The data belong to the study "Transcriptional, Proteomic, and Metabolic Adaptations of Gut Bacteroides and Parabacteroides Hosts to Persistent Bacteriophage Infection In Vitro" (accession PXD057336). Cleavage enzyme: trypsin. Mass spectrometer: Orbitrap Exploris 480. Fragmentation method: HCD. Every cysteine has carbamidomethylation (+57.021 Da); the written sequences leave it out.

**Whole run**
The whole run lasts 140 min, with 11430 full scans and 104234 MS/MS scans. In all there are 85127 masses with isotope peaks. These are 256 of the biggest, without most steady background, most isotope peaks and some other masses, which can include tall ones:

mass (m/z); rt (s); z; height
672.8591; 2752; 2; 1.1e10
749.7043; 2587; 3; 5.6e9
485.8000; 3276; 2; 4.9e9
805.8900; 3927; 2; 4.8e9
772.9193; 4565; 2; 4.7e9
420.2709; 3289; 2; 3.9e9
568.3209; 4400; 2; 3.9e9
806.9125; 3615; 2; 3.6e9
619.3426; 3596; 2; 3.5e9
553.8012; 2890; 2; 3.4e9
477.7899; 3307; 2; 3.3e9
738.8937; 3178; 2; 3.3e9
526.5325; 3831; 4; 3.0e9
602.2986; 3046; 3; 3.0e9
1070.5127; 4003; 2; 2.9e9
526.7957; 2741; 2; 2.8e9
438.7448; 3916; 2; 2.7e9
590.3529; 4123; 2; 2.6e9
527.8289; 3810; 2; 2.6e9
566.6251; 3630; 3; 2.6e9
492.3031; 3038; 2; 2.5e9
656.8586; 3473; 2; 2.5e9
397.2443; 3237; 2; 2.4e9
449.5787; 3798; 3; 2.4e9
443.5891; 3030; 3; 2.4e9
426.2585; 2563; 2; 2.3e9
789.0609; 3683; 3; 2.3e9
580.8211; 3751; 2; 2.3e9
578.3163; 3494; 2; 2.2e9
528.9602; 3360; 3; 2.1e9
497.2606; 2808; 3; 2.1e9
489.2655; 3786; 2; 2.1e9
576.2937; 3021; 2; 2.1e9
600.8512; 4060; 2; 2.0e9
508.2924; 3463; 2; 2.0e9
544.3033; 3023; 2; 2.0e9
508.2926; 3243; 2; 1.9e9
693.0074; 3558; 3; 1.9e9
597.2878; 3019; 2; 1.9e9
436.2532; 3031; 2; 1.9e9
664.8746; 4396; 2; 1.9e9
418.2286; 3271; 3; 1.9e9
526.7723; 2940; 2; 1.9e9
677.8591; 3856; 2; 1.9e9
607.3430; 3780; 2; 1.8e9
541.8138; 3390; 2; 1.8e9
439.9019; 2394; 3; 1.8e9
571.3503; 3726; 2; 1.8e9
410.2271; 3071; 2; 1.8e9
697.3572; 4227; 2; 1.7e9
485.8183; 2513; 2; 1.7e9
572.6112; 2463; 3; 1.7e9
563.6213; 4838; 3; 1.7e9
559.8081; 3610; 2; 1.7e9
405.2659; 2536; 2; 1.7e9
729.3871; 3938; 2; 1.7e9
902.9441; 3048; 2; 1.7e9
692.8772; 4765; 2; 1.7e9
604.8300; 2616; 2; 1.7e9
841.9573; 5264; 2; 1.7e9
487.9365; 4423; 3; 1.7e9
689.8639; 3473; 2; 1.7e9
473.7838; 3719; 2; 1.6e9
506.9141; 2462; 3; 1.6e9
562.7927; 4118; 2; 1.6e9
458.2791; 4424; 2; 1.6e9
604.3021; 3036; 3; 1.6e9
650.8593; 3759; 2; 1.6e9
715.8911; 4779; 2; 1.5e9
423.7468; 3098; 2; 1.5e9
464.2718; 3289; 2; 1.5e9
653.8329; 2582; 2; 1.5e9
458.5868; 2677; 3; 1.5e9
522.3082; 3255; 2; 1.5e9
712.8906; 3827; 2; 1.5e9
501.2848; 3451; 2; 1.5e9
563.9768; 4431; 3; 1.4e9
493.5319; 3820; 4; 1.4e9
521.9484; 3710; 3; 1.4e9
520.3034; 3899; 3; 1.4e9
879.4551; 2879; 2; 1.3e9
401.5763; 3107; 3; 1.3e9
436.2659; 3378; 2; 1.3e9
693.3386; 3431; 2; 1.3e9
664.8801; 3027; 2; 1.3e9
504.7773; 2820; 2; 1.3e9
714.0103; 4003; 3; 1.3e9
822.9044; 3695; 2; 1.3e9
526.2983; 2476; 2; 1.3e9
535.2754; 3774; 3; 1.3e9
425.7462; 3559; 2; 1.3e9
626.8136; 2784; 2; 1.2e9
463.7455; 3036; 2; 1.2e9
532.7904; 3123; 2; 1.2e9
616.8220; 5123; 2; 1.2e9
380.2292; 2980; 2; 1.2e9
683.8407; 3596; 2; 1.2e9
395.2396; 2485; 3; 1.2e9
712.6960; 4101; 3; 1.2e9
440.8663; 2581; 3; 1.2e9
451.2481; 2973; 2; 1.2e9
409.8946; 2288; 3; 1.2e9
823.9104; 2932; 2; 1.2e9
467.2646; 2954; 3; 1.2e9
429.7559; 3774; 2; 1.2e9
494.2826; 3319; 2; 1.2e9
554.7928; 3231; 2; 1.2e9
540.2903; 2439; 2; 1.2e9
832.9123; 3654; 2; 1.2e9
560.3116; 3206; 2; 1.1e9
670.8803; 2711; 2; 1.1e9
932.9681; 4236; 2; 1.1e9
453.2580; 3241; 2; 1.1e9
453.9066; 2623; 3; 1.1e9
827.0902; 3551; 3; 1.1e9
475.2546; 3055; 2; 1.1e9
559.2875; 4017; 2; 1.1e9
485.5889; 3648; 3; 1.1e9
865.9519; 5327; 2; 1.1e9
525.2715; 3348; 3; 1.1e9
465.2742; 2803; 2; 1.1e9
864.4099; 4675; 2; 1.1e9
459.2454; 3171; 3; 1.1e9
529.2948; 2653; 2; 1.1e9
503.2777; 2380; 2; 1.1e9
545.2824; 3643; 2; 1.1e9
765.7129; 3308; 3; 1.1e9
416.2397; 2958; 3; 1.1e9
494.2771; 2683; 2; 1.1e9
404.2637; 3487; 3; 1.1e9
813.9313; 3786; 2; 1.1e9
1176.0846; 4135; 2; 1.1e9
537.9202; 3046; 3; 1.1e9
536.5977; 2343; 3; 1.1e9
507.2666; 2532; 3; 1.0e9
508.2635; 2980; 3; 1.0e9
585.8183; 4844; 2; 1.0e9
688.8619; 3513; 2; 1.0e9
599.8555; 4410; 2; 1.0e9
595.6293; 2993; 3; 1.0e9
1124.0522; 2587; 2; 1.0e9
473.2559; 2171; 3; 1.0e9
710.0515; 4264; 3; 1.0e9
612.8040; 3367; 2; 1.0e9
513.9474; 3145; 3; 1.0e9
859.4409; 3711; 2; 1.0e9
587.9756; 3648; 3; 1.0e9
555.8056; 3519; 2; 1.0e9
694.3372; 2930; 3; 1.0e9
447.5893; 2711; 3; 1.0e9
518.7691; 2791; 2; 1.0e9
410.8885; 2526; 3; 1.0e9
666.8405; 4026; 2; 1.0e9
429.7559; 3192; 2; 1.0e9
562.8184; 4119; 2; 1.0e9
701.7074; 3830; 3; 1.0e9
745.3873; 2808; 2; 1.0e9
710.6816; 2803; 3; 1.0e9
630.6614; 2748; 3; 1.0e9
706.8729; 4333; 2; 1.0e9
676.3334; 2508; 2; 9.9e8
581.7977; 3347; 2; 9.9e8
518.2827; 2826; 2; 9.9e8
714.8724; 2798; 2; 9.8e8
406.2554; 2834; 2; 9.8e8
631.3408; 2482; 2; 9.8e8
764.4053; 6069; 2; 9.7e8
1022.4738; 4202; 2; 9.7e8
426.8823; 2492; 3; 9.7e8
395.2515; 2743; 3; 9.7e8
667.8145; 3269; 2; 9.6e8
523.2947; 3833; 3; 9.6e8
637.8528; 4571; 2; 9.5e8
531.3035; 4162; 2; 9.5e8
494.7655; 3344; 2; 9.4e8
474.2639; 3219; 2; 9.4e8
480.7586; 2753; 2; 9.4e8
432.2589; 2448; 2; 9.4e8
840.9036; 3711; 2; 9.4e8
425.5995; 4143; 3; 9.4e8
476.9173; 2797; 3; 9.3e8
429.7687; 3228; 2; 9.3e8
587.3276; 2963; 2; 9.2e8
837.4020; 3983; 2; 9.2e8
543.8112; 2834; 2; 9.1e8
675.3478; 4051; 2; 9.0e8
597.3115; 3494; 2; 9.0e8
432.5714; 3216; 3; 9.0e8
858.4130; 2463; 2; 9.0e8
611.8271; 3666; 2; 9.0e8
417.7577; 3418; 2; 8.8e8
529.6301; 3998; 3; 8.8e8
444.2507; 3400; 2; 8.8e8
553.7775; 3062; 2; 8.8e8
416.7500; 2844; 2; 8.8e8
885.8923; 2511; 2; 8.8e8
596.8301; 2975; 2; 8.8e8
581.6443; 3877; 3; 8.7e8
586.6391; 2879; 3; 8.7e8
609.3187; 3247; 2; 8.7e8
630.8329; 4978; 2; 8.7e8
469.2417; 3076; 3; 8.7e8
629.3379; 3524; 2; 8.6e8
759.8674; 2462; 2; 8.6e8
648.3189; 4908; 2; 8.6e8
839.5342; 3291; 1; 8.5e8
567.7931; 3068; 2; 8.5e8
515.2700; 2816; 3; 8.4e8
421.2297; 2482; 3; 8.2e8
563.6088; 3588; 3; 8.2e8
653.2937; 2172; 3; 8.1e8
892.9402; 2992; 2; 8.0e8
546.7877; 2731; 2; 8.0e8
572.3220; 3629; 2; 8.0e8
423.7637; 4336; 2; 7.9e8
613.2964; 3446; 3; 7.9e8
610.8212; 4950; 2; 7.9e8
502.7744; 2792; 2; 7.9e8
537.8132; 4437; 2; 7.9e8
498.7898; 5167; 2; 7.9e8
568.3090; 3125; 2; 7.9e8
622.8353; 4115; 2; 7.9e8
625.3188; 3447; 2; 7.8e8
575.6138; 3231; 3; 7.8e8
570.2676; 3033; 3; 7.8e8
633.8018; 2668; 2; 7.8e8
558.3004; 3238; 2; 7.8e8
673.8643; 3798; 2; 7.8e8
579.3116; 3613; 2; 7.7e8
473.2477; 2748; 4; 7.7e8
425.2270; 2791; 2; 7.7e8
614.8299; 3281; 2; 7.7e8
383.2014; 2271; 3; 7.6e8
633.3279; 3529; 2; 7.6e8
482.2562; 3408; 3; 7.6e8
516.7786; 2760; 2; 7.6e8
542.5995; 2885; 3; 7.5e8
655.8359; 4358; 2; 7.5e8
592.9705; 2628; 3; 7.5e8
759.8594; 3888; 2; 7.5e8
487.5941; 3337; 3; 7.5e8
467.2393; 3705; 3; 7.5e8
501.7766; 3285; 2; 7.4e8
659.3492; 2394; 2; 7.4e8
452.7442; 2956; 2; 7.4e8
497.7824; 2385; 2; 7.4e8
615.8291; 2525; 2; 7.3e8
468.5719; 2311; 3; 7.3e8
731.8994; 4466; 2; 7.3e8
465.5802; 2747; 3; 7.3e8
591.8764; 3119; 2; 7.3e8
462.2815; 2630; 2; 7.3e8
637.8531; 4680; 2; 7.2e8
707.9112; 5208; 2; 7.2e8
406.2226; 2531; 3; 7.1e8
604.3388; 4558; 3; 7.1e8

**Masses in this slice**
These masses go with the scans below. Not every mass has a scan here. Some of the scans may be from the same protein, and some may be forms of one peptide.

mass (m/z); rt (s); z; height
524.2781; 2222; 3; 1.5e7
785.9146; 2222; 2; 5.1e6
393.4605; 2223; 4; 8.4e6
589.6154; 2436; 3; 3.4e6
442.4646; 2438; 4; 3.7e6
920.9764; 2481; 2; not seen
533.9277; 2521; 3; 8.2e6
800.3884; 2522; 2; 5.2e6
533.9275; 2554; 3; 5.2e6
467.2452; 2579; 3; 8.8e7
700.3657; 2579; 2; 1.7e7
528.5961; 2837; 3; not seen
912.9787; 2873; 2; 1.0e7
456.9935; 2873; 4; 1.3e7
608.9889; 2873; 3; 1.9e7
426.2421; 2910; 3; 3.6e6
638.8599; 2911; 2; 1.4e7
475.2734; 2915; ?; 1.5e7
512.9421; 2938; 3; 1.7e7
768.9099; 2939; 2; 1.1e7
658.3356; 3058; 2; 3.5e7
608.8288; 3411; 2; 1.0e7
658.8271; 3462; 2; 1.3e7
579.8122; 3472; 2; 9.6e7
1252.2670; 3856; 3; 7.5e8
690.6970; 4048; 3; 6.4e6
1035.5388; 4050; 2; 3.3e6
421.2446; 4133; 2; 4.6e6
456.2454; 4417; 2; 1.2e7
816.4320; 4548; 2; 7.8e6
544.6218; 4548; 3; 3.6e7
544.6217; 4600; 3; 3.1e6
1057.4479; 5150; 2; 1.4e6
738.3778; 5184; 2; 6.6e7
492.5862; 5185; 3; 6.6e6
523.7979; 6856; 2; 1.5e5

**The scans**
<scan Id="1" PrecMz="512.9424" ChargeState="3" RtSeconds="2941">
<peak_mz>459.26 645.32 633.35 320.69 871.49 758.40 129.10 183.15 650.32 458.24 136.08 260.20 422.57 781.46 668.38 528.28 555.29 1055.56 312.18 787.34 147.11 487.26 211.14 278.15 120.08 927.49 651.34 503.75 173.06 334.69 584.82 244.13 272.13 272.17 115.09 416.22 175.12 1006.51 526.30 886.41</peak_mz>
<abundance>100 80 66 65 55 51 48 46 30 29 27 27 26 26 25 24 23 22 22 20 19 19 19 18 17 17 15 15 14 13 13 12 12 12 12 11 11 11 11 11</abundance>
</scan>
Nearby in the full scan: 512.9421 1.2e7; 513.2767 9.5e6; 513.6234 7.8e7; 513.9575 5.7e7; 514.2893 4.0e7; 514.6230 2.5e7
Plausible peptides:
  DGVPIQGNARPGDLK	very strong
Source protein: TonB-dependent receptor (DWX27_13970, A0AAQ0LLX3, Bacteroides intestinalis)
Fragment assignments: 129.10 y1-H2O, 147.11 y1, 173.06 b2, 244.13 a3, 260.20 y2, 272.13 b3, 334.69 y6-NH3++, 422.57 y12+++, 528.28 y10++, 584.82 y11++, 633.35 y12++, 668.38 y6-NH3, 927.49 y9, 1055.56 y10
Apparently also in the isolation window: HFDGTTGAVYASPGR (3+, m/z 512.58): 175.12 y1, 416.22 y4, 487.26 y5, 650.32 y6, 787.34 b8, 886.41 b9

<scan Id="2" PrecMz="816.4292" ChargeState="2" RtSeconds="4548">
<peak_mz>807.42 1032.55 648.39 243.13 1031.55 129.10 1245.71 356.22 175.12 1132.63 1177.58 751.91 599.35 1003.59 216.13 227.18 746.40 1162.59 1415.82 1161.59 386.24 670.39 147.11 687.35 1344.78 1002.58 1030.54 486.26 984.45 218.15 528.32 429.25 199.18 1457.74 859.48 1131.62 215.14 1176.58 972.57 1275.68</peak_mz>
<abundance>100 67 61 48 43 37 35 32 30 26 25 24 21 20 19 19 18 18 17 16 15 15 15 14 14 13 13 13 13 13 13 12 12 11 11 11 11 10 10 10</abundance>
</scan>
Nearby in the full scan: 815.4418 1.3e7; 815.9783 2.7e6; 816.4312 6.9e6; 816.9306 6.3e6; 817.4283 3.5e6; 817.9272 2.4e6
Plausible peptides:
  EAANQELLDFVARR	weak
Source protein: Acyl-CoA dehydrogenase (mmgC, A0A6N2VPT5, Bacteroides intestinalis), if the peptide is right
Fragment assignments: 175.12 y1, 356.22 int(ELL), 648.39 y5, 751.91 y13++, 807.42 prec-H2O++, 859.48 y7-NH3, 972.57 y8-NH3, 984.45 b9, 1457.74 b13

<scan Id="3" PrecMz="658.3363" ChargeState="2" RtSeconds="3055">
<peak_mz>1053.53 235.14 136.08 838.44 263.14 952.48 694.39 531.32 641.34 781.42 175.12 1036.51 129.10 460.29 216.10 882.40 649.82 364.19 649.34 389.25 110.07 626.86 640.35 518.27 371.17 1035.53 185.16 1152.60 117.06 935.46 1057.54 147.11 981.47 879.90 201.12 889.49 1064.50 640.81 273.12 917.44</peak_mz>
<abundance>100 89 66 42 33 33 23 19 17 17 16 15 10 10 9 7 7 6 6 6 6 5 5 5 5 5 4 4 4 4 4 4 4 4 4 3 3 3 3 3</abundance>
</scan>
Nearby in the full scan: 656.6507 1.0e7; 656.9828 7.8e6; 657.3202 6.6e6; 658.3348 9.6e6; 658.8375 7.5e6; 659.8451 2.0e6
Plausible peptides:
  YVTNGSYAATLR	very strong
Source protein: Acyl-CoA dehydrogenase (mmgC, A0A6N2VPT5, Bacteroides intestinalis)
Fragment assignments: 136.08 immonium Y, 175.12 y1, 201.12 int(VT), 216.10 int(TN), 235.14 a2, 263.14 b2, 273.12 int(TNG), 364.19 b3, 389.25 y3, 460.29 y4, 518.27 y10-H2O++, 531.32 y5, 649.34 prec-H2O++, 649.82 prec-NH3++, 694.39 y6, 781.42 y7, 838.44 y8, 935.46 y9-NH3, 952.48 y9, 1035.53 y10-H2O, 1036.51 y10-NH3, 1053.53 y10, 1152.60 y11

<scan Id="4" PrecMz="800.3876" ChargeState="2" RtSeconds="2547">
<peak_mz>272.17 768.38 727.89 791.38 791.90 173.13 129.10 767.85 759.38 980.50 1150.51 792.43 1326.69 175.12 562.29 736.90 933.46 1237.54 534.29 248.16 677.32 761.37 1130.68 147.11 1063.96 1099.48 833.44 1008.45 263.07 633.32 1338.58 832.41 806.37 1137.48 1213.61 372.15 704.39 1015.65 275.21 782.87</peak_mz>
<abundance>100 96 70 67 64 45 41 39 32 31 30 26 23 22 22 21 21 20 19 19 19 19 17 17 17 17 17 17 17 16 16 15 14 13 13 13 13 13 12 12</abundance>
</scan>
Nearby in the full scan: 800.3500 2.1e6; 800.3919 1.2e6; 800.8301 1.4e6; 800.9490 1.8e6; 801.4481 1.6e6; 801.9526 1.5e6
Plausible peptides:
  EM[Oxidation]TNKFEAVTNATK	strong
Source protein: Acyl-CoA dehydrogenase (mmgC, A0A6N2VPT5, Bacteroides intestinalis)
Fragment assignments: 129.10 y1-H2O, 147.11 y1, 248.16 y2, 534.29 y5, 704.39 y7, 791.38 prec-H2O++, 833.44 y8, 980.50 y9, 1150.51 b10-NH3

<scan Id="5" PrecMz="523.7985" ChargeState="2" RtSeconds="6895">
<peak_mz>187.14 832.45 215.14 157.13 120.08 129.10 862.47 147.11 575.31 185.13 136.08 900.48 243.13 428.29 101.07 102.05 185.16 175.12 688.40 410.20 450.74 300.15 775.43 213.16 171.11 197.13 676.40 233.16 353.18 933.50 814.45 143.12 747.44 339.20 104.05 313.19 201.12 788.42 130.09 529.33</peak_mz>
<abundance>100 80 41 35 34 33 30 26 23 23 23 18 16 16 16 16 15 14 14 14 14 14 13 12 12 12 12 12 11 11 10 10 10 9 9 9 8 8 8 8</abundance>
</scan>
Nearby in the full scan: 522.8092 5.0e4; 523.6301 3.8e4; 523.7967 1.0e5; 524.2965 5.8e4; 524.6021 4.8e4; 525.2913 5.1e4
Plausible peptides:
  LADAFTPLAK	very strong
Source protein: Acyl-CoA dehydrogenase (mmgC, A0A6N2VPT5, Bacteroides intestinalis)
Fragment assignments: 120.08 immonium F, 129.10 y1-H2O, 130.09 y1-NH3, 147.11 y1, 157.13 a2, 185.13 b2, 201.12 y2-NH3, 300.15 b3, 353.18 b4-H2O, 428.29 y4, 529.33 y5, 676.40 y6, 747.44 y7, 862.47 y8, 900.48 b9, 933.50 y9

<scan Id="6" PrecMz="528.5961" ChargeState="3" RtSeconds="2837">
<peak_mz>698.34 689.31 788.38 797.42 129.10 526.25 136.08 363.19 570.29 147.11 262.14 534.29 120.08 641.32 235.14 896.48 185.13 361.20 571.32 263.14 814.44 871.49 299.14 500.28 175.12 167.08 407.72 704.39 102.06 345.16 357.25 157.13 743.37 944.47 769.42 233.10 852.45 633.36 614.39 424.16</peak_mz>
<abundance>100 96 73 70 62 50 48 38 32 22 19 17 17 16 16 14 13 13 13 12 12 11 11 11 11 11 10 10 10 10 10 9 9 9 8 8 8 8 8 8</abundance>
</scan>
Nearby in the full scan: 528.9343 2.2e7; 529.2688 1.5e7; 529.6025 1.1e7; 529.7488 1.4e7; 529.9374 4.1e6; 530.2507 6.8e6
Relative to scan 4, this peptide measures about 15.99 Da lighter. The peaks in common include scan 4's y1, y5 and y7.
Plausible peptides:
  EMTNKFEAVTNATK	strong
Source protein: Acyl-CoA dehydrogenase (mmgC, A0A6N2VPT5, Bacteroides intestinalis)
Fragment assignments: 102.06 a1, 120.08 immonium F, 129.10 y1-H2O, 147.11 y1, 233.10 a2, 534.29 y5, 633.36 y6, 704.39 y7
Apparently also in the isolation window: KPTDGAAGVVYYTDK (3+, m/z 528.93): 262.14 y2, 363.19 y3, 526.25 y4, 570.29 b6, 641.32 b7, 689.31 y5, 698.34 b8, 788.38 y6, 797.42 b9, 896.48 b10, 944.47 y8

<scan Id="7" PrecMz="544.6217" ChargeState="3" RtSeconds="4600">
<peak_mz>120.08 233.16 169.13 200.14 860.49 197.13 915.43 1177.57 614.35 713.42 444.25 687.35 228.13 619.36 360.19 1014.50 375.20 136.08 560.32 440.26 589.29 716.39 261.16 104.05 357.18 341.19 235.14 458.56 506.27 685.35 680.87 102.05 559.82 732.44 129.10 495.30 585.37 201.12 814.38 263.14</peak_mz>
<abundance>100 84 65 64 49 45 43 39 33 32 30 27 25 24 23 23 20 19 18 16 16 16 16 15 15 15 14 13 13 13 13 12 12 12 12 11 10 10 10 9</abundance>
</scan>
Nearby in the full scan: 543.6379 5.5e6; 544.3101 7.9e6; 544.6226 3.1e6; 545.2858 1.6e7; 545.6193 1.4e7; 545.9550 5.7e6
Plausible peptides:
  EAANQELLDFVARR	strong
Source protein: Acyl-CoA dehydrogenase (mmgC, A0A6N2VPT5, Bacteroides intestinalis)
Fragment assignments: 102.05 a1, 120.08 immonium F, 495.30 y8++, 559.82 y9++, 680.87 y11++, 716.39 y12++
Apparently also in the isolation window: FIPVYVTENMVGHK (3+, m/z 545.29): 261.16 b2, 341.19 y3, 440.26 y4, 685.35 y6, 814.38 y7, 915.43 y8, 1014.50 y9, 1177.57 y10

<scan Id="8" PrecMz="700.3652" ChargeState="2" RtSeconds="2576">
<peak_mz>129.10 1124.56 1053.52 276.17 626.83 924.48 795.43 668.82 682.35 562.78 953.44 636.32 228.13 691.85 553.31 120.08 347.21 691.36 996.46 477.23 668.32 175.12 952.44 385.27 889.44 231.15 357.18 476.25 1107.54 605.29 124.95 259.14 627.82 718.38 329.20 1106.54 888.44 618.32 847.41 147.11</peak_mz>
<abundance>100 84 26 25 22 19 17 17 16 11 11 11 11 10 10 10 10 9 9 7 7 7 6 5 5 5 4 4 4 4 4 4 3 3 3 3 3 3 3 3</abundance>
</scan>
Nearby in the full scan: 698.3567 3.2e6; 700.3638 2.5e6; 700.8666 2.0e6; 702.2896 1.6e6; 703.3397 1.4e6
Plausible peptides:
  FKAEELESYRK	very strong
Source protein: Acyl-CoA dehydrogenase (mmgC, A0A6N2VPT5, Bacteroides intestinalis)
Fragment assignments: 120.08 immonium F, 129.10 y1-H2O, 147.11 y1, 259.14 b2-NH3, 276.17 b2, 329.20 b3-H2O, 347.21 b3, 476.25 b4, 553.31 y4, 562.78 y9++, 605.29 b5, 618.32 y10-NH3++, 626.83 y10++, 682.35 y5, 691.36 prec-H2O++, 691.85 prec-NH3++, 718.38 b6, 795.43 y6, 847.41 b7, 924.48 y7, 1053.52 y8, 1106.54 y9-H2O, 1107.54 y9-H2O iso1, 1124.56 y9

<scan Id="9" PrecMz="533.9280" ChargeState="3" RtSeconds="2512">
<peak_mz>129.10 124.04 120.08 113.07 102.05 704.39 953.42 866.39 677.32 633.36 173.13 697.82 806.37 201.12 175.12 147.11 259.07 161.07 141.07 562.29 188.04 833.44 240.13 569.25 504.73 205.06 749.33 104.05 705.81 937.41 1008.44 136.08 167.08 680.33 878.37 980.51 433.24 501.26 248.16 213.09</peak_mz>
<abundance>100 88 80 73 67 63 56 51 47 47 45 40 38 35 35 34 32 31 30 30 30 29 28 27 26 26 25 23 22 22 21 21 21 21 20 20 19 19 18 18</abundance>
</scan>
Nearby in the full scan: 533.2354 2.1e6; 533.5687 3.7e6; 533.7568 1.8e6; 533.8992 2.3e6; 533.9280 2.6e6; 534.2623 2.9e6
The same neutral mass as scan 4, at another charge. Shared peaks include scan 4's y1, y2, y7, y8 and y9.
Plausible peptides:
  EM[Oxidation]TNKFEAVTNATK	very strong
Source protein: Acyl-CoA dehydrogenase (mmgC, A0A6N2VPT5, Bacteroides intestinalis)
Fragment assignments: 102.05 a1, 104.05 immonium M, 120.08 immonium F, 129.10 y1-H2O, 147.11 y1, 213.09 b2-CH4SO, 248.16 y2, 259.07 b2-H2O, 433.24 y4, 633.36 y6, 704.39 y7, 749.33 b6-H2O, 833.44 y8, 878.37 b7-H2O, 980.51 y9

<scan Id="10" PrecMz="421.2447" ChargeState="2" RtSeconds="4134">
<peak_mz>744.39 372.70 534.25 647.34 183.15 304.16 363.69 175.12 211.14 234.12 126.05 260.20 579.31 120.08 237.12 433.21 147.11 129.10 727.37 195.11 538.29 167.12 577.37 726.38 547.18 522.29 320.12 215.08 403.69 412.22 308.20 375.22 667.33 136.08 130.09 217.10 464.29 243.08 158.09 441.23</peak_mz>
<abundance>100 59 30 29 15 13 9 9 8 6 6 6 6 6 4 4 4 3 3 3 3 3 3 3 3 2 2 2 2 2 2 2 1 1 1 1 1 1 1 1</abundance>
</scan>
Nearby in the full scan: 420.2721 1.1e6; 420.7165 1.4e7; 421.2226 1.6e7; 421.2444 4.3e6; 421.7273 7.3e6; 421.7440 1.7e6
Plausible peptides:
  TYIFGLK	strong
Source protein: TonB-dependent receptor (DWX27_13970, A0AAQ0LLX3, Bacteroides intestinalis)
Fragment assignments: 120.08 immonium F, 129.10 y1-H2O, 130.09 y1-NH3, 136.08 immonium Y, 147.11 y1, 237.12 a2, 260.20 y2, 464.29 y4, 577.37 y5
Apparently also in the isolation window: NFGFDLK (2+, m/z 420.72): 375.22 y3, 522.29 y4, 579.31 y5, 726.38 y6

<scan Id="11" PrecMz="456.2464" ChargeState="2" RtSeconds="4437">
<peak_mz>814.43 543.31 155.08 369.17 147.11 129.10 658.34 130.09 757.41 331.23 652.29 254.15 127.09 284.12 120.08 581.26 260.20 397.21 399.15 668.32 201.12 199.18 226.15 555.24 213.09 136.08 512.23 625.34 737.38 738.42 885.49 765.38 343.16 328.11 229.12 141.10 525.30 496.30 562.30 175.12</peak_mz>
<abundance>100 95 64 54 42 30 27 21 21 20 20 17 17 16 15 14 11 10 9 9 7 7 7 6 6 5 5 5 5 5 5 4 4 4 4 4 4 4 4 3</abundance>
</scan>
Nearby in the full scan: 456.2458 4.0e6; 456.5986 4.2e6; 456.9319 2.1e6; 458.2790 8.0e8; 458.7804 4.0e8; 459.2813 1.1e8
Plausible peptides: no confident match

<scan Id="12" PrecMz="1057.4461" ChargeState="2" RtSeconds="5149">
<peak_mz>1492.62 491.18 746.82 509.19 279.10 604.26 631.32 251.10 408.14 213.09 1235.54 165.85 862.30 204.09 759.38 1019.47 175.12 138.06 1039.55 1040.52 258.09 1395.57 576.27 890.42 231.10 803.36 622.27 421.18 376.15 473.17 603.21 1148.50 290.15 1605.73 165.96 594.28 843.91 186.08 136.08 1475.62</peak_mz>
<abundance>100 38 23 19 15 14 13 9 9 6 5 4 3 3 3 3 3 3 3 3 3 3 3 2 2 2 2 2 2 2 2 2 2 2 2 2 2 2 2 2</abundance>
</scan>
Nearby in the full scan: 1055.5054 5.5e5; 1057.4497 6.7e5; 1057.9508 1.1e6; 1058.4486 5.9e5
Plausible peptides:
  DYETIPCSEEMQPLMDR	very strong
Source protein: Acyl-CoA dehydrogenase (mmgC, A0A6N2VPT5, Bacteroides intestinalis)
Fragment assignments: 136.08 immonium Y, 175.12 y1, 213.09 int(ET-H2O), 231.10 int(ET), 251.10 a2, 258.09 int(PC), 279.10 b2, 290.15 y2, 408.14 b3, 421.18 y3, 491.18 b4-H2O, 509.19 b4, 594.28 a5, 603.21 int(PCSEE), 604.26 b5-H2O, 622.27 b5, 631.32 y5, 746.82 y12++, 759.38 y6, 803.36 y13++, 890.42 y7, 1019.47 y8, 1148.50 y9, 1235.54 y10, 1395.57 y11, 1492.62 y12

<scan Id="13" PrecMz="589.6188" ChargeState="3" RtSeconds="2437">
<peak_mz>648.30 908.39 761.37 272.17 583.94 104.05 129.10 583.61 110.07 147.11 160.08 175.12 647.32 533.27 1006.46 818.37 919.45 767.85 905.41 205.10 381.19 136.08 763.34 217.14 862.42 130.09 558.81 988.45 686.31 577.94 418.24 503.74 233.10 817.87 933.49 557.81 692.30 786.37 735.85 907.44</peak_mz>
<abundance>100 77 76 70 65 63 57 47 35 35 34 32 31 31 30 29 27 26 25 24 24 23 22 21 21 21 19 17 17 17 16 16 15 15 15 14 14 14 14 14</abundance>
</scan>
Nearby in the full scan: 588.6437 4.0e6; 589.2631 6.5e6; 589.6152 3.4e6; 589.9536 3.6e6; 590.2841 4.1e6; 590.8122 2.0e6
Plausible peptides:
  FRDLDNSGTIDDKDR	strong
Source protein: TonB-dependent receptor (DWX27_13970, A0AAQ0LLX3, Bacteroides intestinalis)
Fragment assignments: 175.12 y1, 381.19 y6++, 418.24 y3, 503.74 b9++, 533.27 y4, 583.61 prec-H2O+++, 583.94 prec-NH3+++, 647.32 b5, 648.30 y5, 761.37 b6, 862.42 y7, 905.41 b8, 919.45 y8, 988.45 b9-H2O, 1006.46 b9

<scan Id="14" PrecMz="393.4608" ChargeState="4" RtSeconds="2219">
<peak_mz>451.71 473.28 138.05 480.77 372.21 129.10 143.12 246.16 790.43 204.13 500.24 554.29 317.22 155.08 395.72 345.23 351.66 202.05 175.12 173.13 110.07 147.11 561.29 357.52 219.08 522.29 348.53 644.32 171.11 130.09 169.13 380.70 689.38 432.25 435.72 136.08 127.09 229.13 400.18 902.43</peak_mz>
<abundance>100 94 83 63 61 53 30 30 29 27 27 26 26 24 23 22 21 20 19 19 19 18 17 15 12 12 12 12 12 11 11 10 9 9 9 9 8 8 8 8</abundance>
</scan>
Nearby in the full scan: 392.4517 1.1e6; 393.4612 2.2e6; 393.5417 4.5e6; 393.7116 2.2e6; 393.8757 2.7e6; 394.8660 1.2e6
Plausible peptides:
  SIHNQAHNPVGAVAR	strong
Source protein: TonB-dependent receptor (DWX27_13970, A0AAQ0LLX3, Bacteroides intestinalis)
Fragment assignments: 110.07 immonium H, 173.13 a2, 175.12 y1, 229.13 y2-NH3, 246.16 y2, 345.23 y3, 451.71 b8++, 473.28 y5, 500.24 b9++, 902.43 b8
Apparently also in the isolation window: AM[Oxidation]GITKEDIGK (3+, m/z 393.54): 147.11 y1, 204.13 y2, 219.08 b2, 317.22 y3, 432.25 y4, 561.29 y5, 689.38 y6, 790.43 y7

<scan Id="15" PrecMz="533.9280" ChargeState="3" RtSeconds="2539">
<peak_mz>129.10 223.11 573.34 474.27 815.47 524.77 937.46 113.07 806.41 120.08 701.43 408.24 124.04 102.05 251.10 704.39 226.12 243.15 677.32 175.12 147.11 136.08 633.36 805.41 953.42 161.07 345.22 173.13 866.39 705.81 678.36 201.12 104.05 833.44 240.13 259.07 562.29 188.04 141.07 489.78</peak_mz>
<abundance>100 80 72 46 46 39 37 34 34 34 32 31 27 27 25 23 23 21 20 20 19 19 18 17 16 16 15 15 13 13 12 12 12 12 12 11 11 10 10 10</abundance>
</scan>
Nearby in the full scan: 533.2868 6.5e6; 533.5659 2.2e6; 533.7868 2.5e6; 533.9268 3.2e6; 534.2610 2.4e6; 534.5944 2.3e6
Same precursor as scan 9 and at about the same time. The peaks in common include that scan's y1, y6, y7 and y8.
Plausible peptides:
  EM[Oxidation]TNKFEAVTNATK	strong
Source protein: Acyl-CoA dehydrogenase (mmgC, A0A6N2VPT5, Bacteroides intestinalis)
Fragment assignments: 102.05 a1, 104.05 immonium M, 120.08 immonium F, 129.10 y1-H2O, 147.11 y1, 259.07 b2-H2O, 633.36 y6, 704.39 y7, 833.44 y8

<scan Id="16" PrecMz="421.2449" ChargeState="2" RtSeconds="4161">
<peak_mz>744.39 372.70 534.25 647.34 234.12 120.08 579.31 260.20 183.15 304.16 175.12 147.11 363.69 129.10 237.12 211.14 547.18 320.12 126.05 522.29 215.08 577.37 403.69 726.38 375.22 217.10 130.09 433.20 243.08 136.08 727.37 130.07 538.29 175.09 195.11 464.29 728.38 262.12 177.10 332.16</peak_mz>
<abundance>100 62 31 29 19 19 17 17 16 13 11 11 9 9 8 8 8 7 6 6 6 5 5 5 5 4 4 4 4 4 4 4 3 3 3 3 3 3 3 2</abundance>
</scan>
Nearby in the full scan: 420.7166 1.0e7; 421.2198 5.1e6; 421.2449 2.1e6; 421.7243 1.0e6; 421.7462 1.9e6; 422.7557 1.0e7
The same precursor as scan 10 and at about the same time. Shared peaks include that scan's y1, y2, y4 and y5.
Plausible peptides:
  TYIFGLK	strong
Source protein: TonB-dependent receptor (DWX27_13970, A0AAQ0LLX3, Bacteroides intestinalis)
Fragment assignments: 120.08 immonium F, 129.10 y1-H2O, 130.09 y1-NH3, 136.08 immonium Y, 147.11 y1, 237.12 a2, 260.20 y2, 464.29 y4, 577.37 y5
Apparently also in the isolation window: NFGFDLK (2+, m/z 420.72): 262.12 b2, 375.22 y3, 522.29 y4, 579.31 y5, 726.38 y6

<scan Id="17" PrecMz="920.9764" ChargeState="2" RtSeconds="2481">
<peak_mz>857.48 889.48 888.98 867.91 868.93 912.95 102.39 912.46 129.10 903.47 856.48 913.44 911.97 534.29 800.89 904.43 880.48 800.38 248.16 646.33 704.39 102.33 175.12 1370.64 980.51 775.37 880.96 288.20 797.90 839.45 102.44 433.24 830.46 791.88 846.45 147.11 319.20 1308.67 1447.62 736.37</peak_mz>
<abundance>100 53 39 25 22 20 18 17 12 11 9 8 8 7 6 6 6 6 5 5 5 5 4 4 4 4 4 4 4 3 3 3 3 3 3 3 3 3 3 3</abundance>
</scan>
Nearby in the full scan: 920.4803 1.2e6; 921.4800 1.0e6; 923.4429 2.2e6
Against scan 9, this peptide measures about 241.18 Da heavier. Recurring here: that scan's y1, y2, y4, y7 and y9.
Plausible peptides:
  LKEM[Oxidation]TNKFEAVTNATK	strong
Source protein: Acyl-CoA dehydrogenase (mmgC, A0A6N2VPT5, Bacteroides intestinalis)
Fragment assignments: 129.10 y1-H2O, 147.11 y1, 248.16 y2, 319.20 y3, 433.24 y4, 534.29 y5, 704.39 y7, 791.88 y14-NH3++, 800.38 y14++, 800.89 y14++ iso1, 888.98 prec-CH4SO++, 889.48 prec-CH4SO++ iso1, 911.97 prec-H2O++, 912.46 prec-NH3++, 980.51 y9

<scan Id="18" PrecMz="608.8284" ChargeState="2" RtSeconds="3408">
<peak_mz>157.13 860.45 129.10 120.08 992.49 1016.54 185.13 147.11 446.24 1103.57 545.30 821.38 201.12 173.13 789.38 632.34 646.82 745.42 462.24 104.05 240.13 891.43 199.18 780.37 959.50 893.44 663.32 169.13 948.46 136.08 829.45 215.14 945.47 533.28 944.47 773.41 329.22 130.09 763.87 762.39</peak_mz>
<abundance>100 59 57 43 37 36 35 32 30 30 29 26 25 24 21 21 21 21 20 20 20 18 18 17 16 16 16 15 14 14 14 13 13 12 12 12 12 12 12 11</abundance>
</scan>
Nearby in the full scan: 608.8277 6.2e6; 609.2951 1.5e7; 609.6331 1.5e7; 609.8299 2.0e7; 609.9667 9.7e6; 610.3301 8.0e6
Plausible peptides:
  LSGVDLNGNLSK	very strong
Source protein: TonB-dependent receptor (DWX27_13970, A0AAQ0LLX3, Bacteroides intestinalis)
Fragment assignments: 129.10 y1-H2O, 130.09 y1-NH3, 147.11 y1, 173.13 a2, 201.12 b2, 240.13 b3-H2O, 329.22 y3-H2O, 632.34 y6, 745.42 y7, 860.45 y8, 1016.54 y10, 1103.57 y11

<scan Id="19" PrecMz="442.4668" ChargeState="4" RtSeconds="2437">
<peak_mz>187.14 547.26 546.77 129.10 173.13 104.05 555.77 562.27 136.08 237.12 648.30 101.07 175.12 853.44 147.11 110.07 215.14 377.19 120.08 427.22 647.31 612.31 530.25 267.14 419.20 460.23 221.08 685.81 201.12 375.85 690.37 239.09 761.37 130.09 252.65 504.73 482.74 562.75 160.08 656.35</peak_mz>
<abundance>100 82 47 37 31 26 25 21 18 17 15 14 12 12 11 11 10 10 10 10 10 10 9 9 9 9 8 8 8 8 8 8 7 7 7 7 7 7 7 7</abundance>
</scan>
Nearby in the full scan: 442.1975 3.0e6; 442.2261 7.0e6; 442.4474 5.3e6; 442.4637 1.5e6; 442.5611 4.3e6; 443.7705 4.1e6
The same neutral mass as scan 13, at another charge and at about the same time. Recurring here: that scan's b5, b6, y1 and y5.
Plausible peptides:
  FRDLDNSGTIDDKDR	strong
Source protein: TonB-dependent receptor (DWX27_13970, A0AAQ0LLX3, Bacteroides intestinalis)
Fragment assignments: 120.08 immonium F, 175.12 y1, 267.14 y4++, 419.20 b3, 460.23 y8++, 647.31 b5, 648.30 y5, 761.37 b6

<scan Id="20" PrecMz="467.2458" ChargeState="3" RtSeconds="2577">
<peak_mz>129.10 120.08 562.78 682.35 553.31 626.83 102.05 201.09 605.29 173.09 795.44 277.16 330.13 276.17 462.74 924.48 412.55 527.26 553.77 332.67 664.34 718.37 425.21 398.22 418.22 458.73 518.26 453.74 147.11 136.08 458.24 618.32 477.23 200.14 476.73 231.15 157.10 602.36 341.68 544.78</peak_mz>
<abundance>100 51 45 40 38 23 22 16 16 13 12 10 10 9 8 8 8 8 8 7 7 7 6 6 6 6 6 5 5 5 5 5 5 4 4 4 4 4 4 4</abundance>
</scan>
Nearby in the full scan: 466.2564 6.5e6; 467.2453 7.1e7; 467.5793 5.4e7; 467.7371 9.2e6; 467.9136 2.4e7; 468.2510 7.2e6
The same neutral mass as scan 8, at another charge and at about the same time. The peaks in common include scan 8's b5, y1, y4, y5, y6, y7, y9++ and y10++.
Plausible peptides:
  FKAEELESYRK	very strong
Source protein: Acyl-CoA dehydrogenase (mmgC, A0A6N2VPT5, Bacteroides intestinalis)
Fragment assignments: 102.05 immonium E, 120.08 immonium F, 129.10 y1-H2O, 136.08 immonium Y, 147.11 y1, 173.09 int(AE-CO), 200.14 int(KA), 201.09 int(AE), 276.17 b2, 277.16 y4++, 330.13 int(AEE), 332.67 y5-H2O++, 341.68 y5++, 398.22 y6++, 453.74 y7-H2O++, 458.24 b4-H2O, 462.74 y7++, 518.26 y8-H2O++, 527.26 y8++, 553.31 y4, 553.77 y9-H2O++, 562.78 y9++, 605.29 b5, 618.32 y10-NH3++, 626.83 y10++, 664.34 y5-H2O, 682.35 y5, 795.44 y6, 924.48 y7

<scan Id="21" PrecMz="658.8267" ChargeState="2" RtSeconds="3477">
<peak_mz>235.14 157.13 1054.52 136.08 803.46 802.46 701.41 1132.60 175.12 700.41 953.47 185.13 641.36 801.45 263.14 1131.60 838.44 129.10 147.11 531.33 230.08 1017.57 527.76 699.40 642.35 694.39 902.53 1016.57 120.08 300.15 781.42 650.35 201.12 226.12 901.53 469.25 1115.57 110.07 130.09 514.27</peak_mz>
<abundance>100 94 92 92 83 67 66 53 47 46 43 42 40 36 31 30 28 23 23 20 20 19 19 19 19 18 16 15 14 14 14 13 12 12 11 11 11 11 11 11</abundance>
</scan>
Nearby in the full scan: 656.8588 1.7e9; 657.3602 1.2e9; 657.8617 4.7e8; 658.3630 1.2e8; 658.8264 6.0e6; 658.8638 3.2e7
Compared with scan 3, the neutral mass is about 0.98 Da heavier. Shared peaks include scan 3's b2, y1, y5, y6, y7 and y8. Moved by the same mass: scan 3's y9 to 953.47, y10 to 1054.52.
Plausible peptides:
  YVTN[Deamidated]GSYAATLR	very strong
Source protein: Acyl-CoA dehydrogenase (mmgC, A0A6N2VPT5, Bacteroides intestinalis)
Fragment assignments: 136.08 immonium Y, 175.12 y1, 235.14 a2, 263.14 b2, 527.76 y10++, 531.33 y5, 694.39 y6, 781.42 y7, 838.44 y8, 953.47 y9, 1054.52 y10

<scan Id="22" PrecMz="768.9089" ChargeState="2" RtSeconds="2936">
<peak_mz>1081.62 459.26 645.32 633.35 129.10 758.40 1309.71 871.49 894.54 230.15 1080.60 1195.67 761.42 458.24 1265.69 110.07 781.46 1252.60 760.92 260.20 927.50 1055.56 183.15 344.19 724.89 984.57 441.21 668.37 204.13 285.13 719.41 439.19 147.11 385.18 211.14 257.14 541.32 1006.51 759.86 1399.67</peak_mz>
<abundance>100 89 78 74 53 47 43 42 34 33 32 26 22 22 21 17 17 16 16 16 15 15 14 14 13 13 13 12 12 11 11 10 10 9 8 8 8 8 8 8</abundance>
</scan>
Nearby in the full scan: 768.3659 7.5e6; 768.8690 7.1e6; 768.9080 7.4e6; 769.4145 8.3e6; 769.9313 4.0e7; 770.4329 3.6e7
The same neutral mass as scan 1, in a different charge state and at about the same time. The peaks in common include scan 1's y1, y2, y9, y10 and y12++.
Plausible peptides:
  DGVPIQGNARPGDLK	strong
Source protein: TonB-dependent receptor (DWX27_13970, A0AAQ0LLX3, Bacteroides intestinalis)
Fragment assignments: 129.10 y1-H2O, 147.11 y1, 260.20 y2, 633.35 y12++, 668.37 y6-NH3, 927.50 y9, 1055.56 y10, 1265.69 y12

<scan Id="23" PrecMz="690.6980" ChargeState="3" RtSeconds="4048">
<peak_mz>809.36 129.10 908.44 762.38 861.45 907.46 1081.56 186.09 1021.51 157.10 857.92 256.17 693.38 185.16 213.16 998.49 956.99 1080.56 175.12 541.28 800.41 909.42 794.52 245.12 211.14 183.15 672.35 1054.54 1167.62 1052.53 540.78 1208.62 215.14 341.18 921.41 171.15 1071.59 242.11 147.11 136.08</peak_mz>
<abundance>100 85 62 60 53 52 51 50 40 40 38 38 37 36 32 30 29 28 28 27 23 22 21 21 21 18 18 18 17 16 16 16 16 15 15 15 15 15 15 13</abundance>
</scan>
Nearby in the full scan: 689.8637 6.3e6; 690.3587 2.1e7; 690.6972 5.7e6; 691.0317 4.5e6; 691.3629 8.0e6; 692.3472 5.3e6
Plausible peptides:
  GVVVDERNEPIVGANIMEK at M+1	strong
Source protein: TonB-dependent receptor (DWX27_13970, A0AAQ0LLX3, Bacteroides intestinalis)
Fragment assignments: 129.10 a2, 147.11 y1, 157.10 b2, 183.15 int(PI-CO), 185.16 int(IV-CO), 186.09 int(AN), 211.14 int(PI), 213.16 int(IV), 256.17 b3, 762.38 y7, 800.41 y14++, 857.92 y15++, 861.45 y8, 907.46 y16++, 956.99 y17++, 998.49 b9, 1071.59 y10, 1208.62 b11

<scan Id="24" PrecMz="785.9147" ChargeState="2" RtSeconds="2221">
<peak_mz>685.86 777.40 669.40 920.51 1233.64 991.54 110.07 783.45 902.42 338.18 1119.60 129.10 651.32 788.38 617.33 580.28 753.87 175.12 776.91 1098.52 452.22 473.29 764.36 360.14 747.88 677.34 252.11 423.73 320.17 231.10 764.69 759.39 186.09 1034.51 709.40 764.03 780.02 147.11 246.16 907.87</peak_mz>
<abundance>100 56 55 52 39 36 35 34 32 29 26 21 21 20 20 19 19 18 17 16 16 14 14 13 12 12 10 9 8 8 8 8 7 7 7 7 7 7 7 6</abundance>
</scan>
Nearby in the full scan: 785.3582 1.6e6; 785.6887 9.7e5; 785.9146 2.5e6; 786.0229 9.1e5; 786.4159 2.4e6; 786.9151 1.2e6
Same neutral mass as scan 14, at another charge and at about the same time. Shared peaks include scan 14's b8, y1, y2 and y5.
Plausible peptides:
  SIHNQAHNPVGAVAR	very strong
Source protein: TonB-dependent receptor (DWX27_13970, A0AAQ0LLX3, Bacteroides intestinalis)
Fragment assignments: 110.07 immonium H, 175.12 y1, 246.16 y2, 252.11 int(HN), 320.17 b3-H2O, 338.18 b3, 452.22 b4, 473.29 y5, 580.28 b5, 617.33 y12++, 651.32 b6, 669.40 y7, 677.34 y13-NH3++, 685.86 y13++, 776.91 prec-H2O++, 777.40 prec-NH3++, 783.45 y8, 788.38 b7, 902.42 b8, 920.51 y9, 991.54 y10, 1119.60 y11, 1233.64 y12

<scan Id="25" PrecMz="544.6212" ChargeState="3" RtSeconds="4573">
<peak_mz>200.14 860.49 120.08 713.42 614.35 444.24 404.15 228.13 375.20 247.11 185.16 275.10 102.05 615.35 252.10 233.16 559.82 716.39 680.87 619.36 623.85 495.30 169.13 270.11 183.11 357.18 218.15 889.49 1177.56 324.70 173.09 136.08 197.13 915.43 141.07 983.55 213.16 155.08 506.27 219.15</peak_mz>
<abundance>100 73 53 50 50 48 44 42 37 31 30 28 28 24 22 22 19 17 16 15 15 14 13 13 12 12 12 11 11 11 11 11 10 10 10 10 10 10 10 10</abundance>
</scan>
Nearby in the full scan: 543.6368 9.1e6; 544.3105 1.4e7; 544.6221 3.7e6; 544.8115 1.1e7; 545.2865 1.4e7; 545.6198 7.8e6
The same precursor as scan 7 and at about the same time. Recurring here: that scan's y8++, y9++, y11++ and y12++.
Plausible peptides:
  EAANQELLDFVARR	strong
Source protein: Acyl-CoA dehydrogenase (mmgC, A0A6N2VPT5, Bacteroides intestinalis)
Fragment assignments: 102.05 a1, 120.08 immonium F, 173.09 a2, 324.70 y5++, 495.30 y8++, 559.82 y9++, 623.85 y10++, 680.87 y11++, 716.39 y12++
Apparently also in the isolation window: NLFVGLPEAK (2+, m/z 544.31): 218.15 y2, 228.13 b2, 375.20 b3, 444.24 y4, 614.35 y6, 713.42 y7, 860.49 y8

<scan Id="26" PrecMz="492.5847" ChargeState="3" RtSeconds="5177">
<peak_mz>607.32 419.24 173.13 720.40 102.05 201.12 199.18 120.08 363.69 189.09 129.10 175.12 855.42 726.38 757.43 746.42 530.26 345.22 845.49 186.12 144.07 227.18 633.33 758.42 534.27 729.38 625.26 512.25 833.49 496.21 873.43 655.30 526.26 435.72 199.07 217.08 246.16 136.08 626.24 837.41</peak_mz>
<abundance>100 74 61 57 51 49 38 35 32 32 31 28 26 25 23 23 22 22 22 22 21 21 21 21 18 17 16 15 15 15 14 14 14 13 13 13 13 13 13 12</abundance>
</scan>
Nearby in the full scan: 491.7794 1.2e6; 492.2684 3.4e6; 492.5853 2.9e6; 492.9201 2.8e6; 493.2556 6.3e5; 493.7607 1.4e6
Plausible peptides:
  EAANQELLDFVAR	strong
Source protein: Acyl-CoA dehydrogenase (mmgC, A0A6N2VPT5, Bacteroides intestinalis)
Fragment assignments: 102.05 a1, 120.08 immonium F, 175.12 y1, 246.16 y2, 345.22 y3, 496.21 b5-H2O, 607.32 y5, 625.26 b6-H2O, 626.24 b6-NH3, 720.40 y6, 833.49 y7
Apparently also in the isolation window: DTDIGKVIVDPFR (3+, m/z 492.27): 217.08 b2, 419.24 y3, 534.27 y4, 633.33 y5, 729.38 b7, 746.42 y6, 845.49 y7

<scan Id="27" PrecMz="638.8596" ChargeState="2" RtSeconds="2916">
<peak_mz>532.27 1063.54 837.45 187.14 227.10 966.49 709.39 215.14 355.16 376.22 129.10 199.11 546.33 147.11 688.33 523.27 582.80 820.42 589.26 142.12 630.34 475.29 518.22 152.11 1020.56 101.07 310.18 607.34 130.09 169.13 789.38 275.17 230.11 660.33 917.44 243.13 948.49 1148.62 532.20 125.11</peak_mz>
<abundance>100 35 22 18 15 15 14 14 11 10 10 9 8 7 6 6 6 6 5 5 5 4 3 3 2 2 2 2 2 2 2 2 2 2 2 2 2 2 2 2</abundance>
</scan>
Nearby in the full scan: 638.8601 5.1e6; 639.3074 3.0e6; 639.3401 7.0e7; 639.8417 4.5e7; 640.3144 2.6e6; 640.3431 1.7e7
Plausible peptides:
  KQDLTSAISSVK	strong
Source protein: TonB-dependent receptor (DWX27_13970, A0AAQ0LLX3, Bacteroides intestinalis)
Fragment assignments: 101.07 immonium Q, 129.10 y1-H2O, 130.09 y1-NH3, 147.11 y1, 355.16 b3-NH3, 630.34 prec-NH3++, 1020.56 y10, 1148.62 y11
Apparently also in the isolation window: LTPEQYAVTQK (2+, m/z 639.34): 215.14 b2, 275.17 y2, 376.22 y3, 475.29 y4, 546.33 y5, 709.39 y6, 837.45 y7, 966.49 y8, 1063.54 y9

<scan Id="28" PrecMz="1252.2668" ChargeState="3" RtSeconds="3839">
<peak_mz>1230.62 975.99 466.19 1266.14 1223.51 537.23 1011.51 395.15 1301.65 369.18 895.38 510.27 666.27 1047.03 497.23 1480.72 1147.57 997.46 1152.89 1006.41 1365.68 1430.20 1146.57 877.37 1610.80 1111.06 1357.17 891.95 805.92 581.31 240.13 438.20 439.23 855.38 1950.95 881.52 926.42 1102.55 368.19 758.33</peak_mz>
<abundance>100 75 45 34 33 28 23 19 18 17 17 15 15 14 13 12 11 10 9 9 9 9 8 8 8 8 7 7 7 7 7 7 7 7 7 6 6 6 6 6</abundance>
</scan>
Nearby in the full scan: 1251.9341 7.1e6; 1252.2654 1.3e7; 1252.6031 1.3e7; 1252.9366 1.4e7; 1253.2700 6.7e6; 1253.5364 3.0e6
Plausible peptides: unidentified

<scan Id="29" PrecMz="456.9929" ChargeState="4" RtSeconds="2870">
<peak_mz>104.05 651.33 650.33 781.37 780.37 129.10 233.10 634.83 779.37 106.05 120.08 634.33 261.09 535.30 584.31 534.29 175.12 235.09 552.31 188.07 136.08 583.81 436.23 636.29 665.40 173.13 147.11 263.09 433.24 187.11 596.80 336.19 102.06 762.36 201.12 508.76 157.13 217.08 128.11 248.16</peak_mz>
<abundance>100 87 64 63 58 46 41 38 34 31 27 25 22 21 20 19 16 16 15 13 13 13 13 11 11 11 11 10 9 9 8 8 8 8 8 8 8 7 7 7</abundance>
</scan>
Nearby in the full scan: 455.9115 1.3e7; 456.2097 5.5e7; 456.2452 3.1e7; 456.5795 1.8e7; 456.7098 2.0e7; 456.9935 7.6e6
Against scan 17, the neutral mass is about 16.00 Da lighter. The peaks in common include scan 17's y1, y2, y4 and y5.
Plausible peptides:
  LKEMTNKFEAVTNATK	strong
Source protein: Acyl-CoA dehydrogenase (mmgC, A0A6N2VPT5, Bacteroides intestinalis)
Fragment assignments: 102.06 immonium E, 104.05 immonium M, 120.08 immonium F, 129.10 y1-H2O, 147.11 y1, 248.16 y2, 433.24 y4, 534.29 y5, 596.80 b10++
Apparently also in the isolation window: MEDVNFR (2+, m/z 455.71): 175.12 y1, 261.09 b2, 436.23 y3, 535.30 y4, 650.33 y5, 779.37 y6

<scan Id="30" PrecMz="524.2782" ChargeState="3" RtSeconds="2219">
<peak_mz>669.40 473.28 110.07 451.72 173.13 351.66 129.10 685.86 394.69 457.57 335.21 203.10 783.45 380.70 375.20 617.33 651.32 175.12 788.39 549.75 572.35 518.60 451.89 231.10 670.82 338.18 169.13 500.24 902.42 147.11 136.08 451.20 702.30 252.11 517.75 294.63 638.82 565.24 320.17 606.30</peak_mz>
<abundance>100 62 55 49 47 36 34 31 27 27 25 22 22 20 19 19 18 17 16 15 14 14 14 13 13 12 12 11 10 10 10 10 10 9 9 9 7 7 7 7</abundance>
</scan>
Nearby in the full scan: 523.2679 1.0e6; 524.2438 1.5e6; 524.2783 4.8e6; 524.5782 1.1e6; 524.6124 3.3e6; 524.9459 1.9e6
Same neutral mass as scan 14, in a different charge state and at about the same time. The peaks in common include that scan's b8, b8++, b9++, y1 and y5.
Plausible peptides:
  SIHNQAHNPVGAVAR	very strong
Source protein: TonB-dependent receptor (DWX27_13970, A0AAQ0LLX3, Bacteroides intestinalis)
Fragment assignments: 110.07 immonium H, 173.13 a2, 175.12 y1, 252.11 int(HN), 320.17 b3-H2O, 335.21 y7++, 338.18 b3, 394.69 b7++, 451.20 int(HNQA), 451.72 b8++, 457.57 y13+++, 473.28 y5, 500.24 b9++, 518.60 prec-NH3+++, 572.35 y6, 617.33 y12++, 651.32 b6, 669.40 y7, 685.86 y13++, 783.45 y8, 902.42 b8

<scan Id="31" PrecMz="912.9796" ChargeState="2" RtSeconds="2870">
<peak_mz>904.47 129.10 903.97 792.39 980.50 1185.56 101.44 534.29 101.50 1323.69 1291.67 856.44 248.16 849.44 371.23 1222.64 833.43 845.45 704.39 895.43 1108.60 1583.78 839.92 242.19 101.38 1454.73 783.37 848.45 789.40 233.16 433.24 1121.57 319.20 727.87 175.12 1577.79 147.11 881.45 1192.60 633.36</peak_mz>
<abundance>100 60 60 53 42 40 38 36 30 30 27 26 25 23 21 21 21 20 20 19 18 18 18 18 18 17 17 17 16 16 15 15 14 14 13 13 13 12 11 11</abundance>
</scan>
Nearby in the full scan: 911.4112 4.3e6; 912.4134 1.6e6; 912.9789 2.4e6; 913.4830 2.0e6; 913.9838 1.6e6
The same neutral mass as scan 29, at another charge and at about the same time. The peaks in common include scan 29's y1, y2, y4 and y5.
Plausible peptides:
  LKEMTNKFEAVTNATK	very strong
Source protein: Acyl-CoA dehydrogenase (mmgC, A0A6N2VPT5, Bacteroides intestinalis)
Fragment assignments: 129.10 y1-H2O, 147.11 y1, 242.19 b2, 248.16 y2, 319.20 y3, 371.23 b3, 433.24 y4, 534.29 y5, 633.36 y6, 704.39 y7, 727.87 y13++, 789.40 b14++, 792.39 y14++, 833.43 y8, 839.92 b15++, 845.45 b7, 856.44 y15++, 903.97 prec-H2O++, 904.47 prec-NH3++, 980.50 y9, 1108.60 y10, 1121.57 b9, 1192.60 b10, 1222.64 y11, 1291.67 b11, 1323.69 y12, 1454.73 y13, 1577.79 b14, 1583.78 y14

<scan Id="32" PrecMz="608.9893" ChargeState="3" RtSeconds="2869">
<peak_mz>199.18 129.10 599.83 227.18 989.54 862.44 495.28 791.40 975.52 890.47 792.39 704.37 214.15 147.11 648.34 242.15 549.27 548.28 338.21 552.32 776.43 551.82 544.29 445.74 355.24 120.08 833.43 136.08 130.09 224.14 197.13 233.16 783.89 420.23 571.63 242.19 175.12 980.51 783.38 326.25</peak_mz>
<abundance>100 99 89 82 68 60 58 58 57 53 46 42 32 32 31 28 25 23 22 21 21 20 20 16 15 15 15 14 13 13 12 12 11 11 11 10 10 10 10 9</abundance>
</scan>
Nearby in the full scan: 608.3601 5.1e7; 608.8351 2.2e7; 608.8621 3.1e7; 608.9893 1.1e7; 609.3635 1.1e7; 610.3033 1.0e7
Same neutral mass as scan 31, in a different charge state and at about the same time. The peaks in common include scan 31's b2, y1, y8, y9 and y14++.
Plausible peptides:
  LKEMTNKFEAVTNATK	strong
Source protein: Acyl-CoA dehydrogenase (mmgC, A0A6N2VPT5, Bacteroides intestinalis)
Fragment assignments: 120.08 immonium F, 129.10 y1-H2O, 130.09 y1-NH3, 147.11 y1, 242.19 b2, 783.38 y14-H2O++, 783.89 y14-NH3++, 792.39 y14++, 833.43 y8, 980.51 y9
Apparently also in the isolation window: LIVNKVECIK (2+, m/z 608.36): 227.18 b2, 326.25 b3, 420.23 y3, 549.27 y4, 648.34 y5, 776.43 y6, 890.47 y7, 989.54 y8

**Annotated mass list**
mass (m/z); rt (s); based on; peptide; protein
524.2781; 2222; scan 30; SIHNQAHNPVGAVAR; TonB-dependent receptor (A0AAQ0LLX3)
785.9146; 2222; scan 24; SIHNQAHNPVGAVAR; TonB-dependent receptor (A0AAQ0LLX3)
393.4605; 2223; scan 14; SIHNQAHNPVGAVAR; TonB-dependent receptor (A0AAQ0LLX3)
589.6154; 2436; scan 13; FRDLDNSGTIDDKDR; TonB-dependent receptor (A0AAQ0LLX3)
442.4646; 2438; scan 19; FRDLDNSGTIDDKDR; TonB-dependent receptor (A0AAQ0LLX3)
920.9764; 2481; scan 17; LKEM[Oxidation]TNKFEAVTNATK; mmgC
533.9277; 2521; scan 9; EM[Oxidation]TNKFEAVTNATK; mmgC
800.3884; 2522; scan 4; EM[Oxidation]TNKFEAVTNATK; mmgC
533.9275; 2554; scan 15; EM[Oxidation]TNKFEAVTNATK; mmgC
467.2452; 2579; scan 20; FKAEELESYRK; mmgC
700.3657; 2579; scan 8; FKAEELESYRK; mmgC
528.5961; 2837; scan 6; EMTNKFEAVTNATK; mmgC
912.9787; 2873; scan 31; LKEMTNKFEAVTNATK; mmgC
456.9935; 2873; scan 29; LKEMTNKFEAVTNATK; mmgC
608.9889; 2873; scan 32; LKEMTNKFEAVTNATK; mmgC
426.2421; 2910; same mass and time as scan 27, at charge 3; KQDLTSAISSVK; TonB-dependent receptor (A0AAQ0LLX3)
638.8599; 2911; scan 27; KQDLTSAISSVK; TonB-dependent receptor (A0AAQ0LLX3)
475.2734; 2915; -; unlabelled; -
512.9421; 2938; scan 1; DGVPIQGNARPGDLK; TonB-dependent receptor (A0AAQ0LLX3)
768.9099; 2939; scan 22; DGVPIQGNARPGDLK; TonB-dependent receptor (A0AAQ0LLX3)
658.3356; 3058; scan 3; YVTNGSYAATLR; mmgC
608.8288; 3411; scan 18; LSGVDLNGNLSK; TonB-dependent receptor (A0AAQ0LLX3)
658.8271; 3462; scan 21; YVTN[Deamidated]GSYAATLR; mmgC
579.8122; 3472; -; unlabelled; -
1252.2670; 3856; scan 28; unlabelled; -
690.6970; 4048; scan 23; GVVVDERNEPIVGANIMEK at M+1; TonB-dependent receptor (A0AAQ0LLX3)
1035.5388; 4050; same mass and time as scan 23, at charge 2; GVVVDERNEPIVGANIMEK at M+1; TonB-dependent receptor (A0AAQ0LLX3)
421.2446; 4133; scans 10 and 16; TYIFGLK; TonB-dependent receptor (A0AAQ0LLX3)
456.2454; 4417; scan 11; unlabelled; -
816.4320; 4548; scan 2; EAANQELLDFVARR (uncertain); mmgC, if the peptide is right
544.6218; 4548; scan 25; EAANQELLDFVARR; mmgC
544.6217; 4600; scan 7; EAANQELLDFVARR; mmgC
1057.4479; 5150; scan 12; DYETIPCSEEMQPLMDR; mmgC
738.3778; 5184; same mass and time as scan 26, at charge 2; EAANQELLDFVAR; mmgC
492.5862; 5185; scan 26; EAANQELLDFVAR; mmgC
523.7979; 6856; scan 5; LADAFTPLAK; mmgC

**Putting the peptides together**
- Scans 1, 10, 13, 14, 16, 18, 19, 22, 23, 24, 27 and 30: 7 peptides of TonB-dependent receptor (DWX27_13970, A0AAQ0LLX3, Bacteroides intestinalis). These scans cover residues 61-79, 147-158, 440-454, 848-877, 953-964 and 1038-1044 of its 1047 residues.
- Scans 3, 4, 5, 6, 7, 8, 9, 12, 15, 17, 20, 21, 25, 26, 29, 31 and 32: 8 peptides of Acyl-CoA dehydrogenase (mmgC, A0A6N2VPT5, Bacteroides intestinalis). These scans cover residues 385-394, 450-508 and 558-568 of its 568 residues. Scan 2 may belong here too.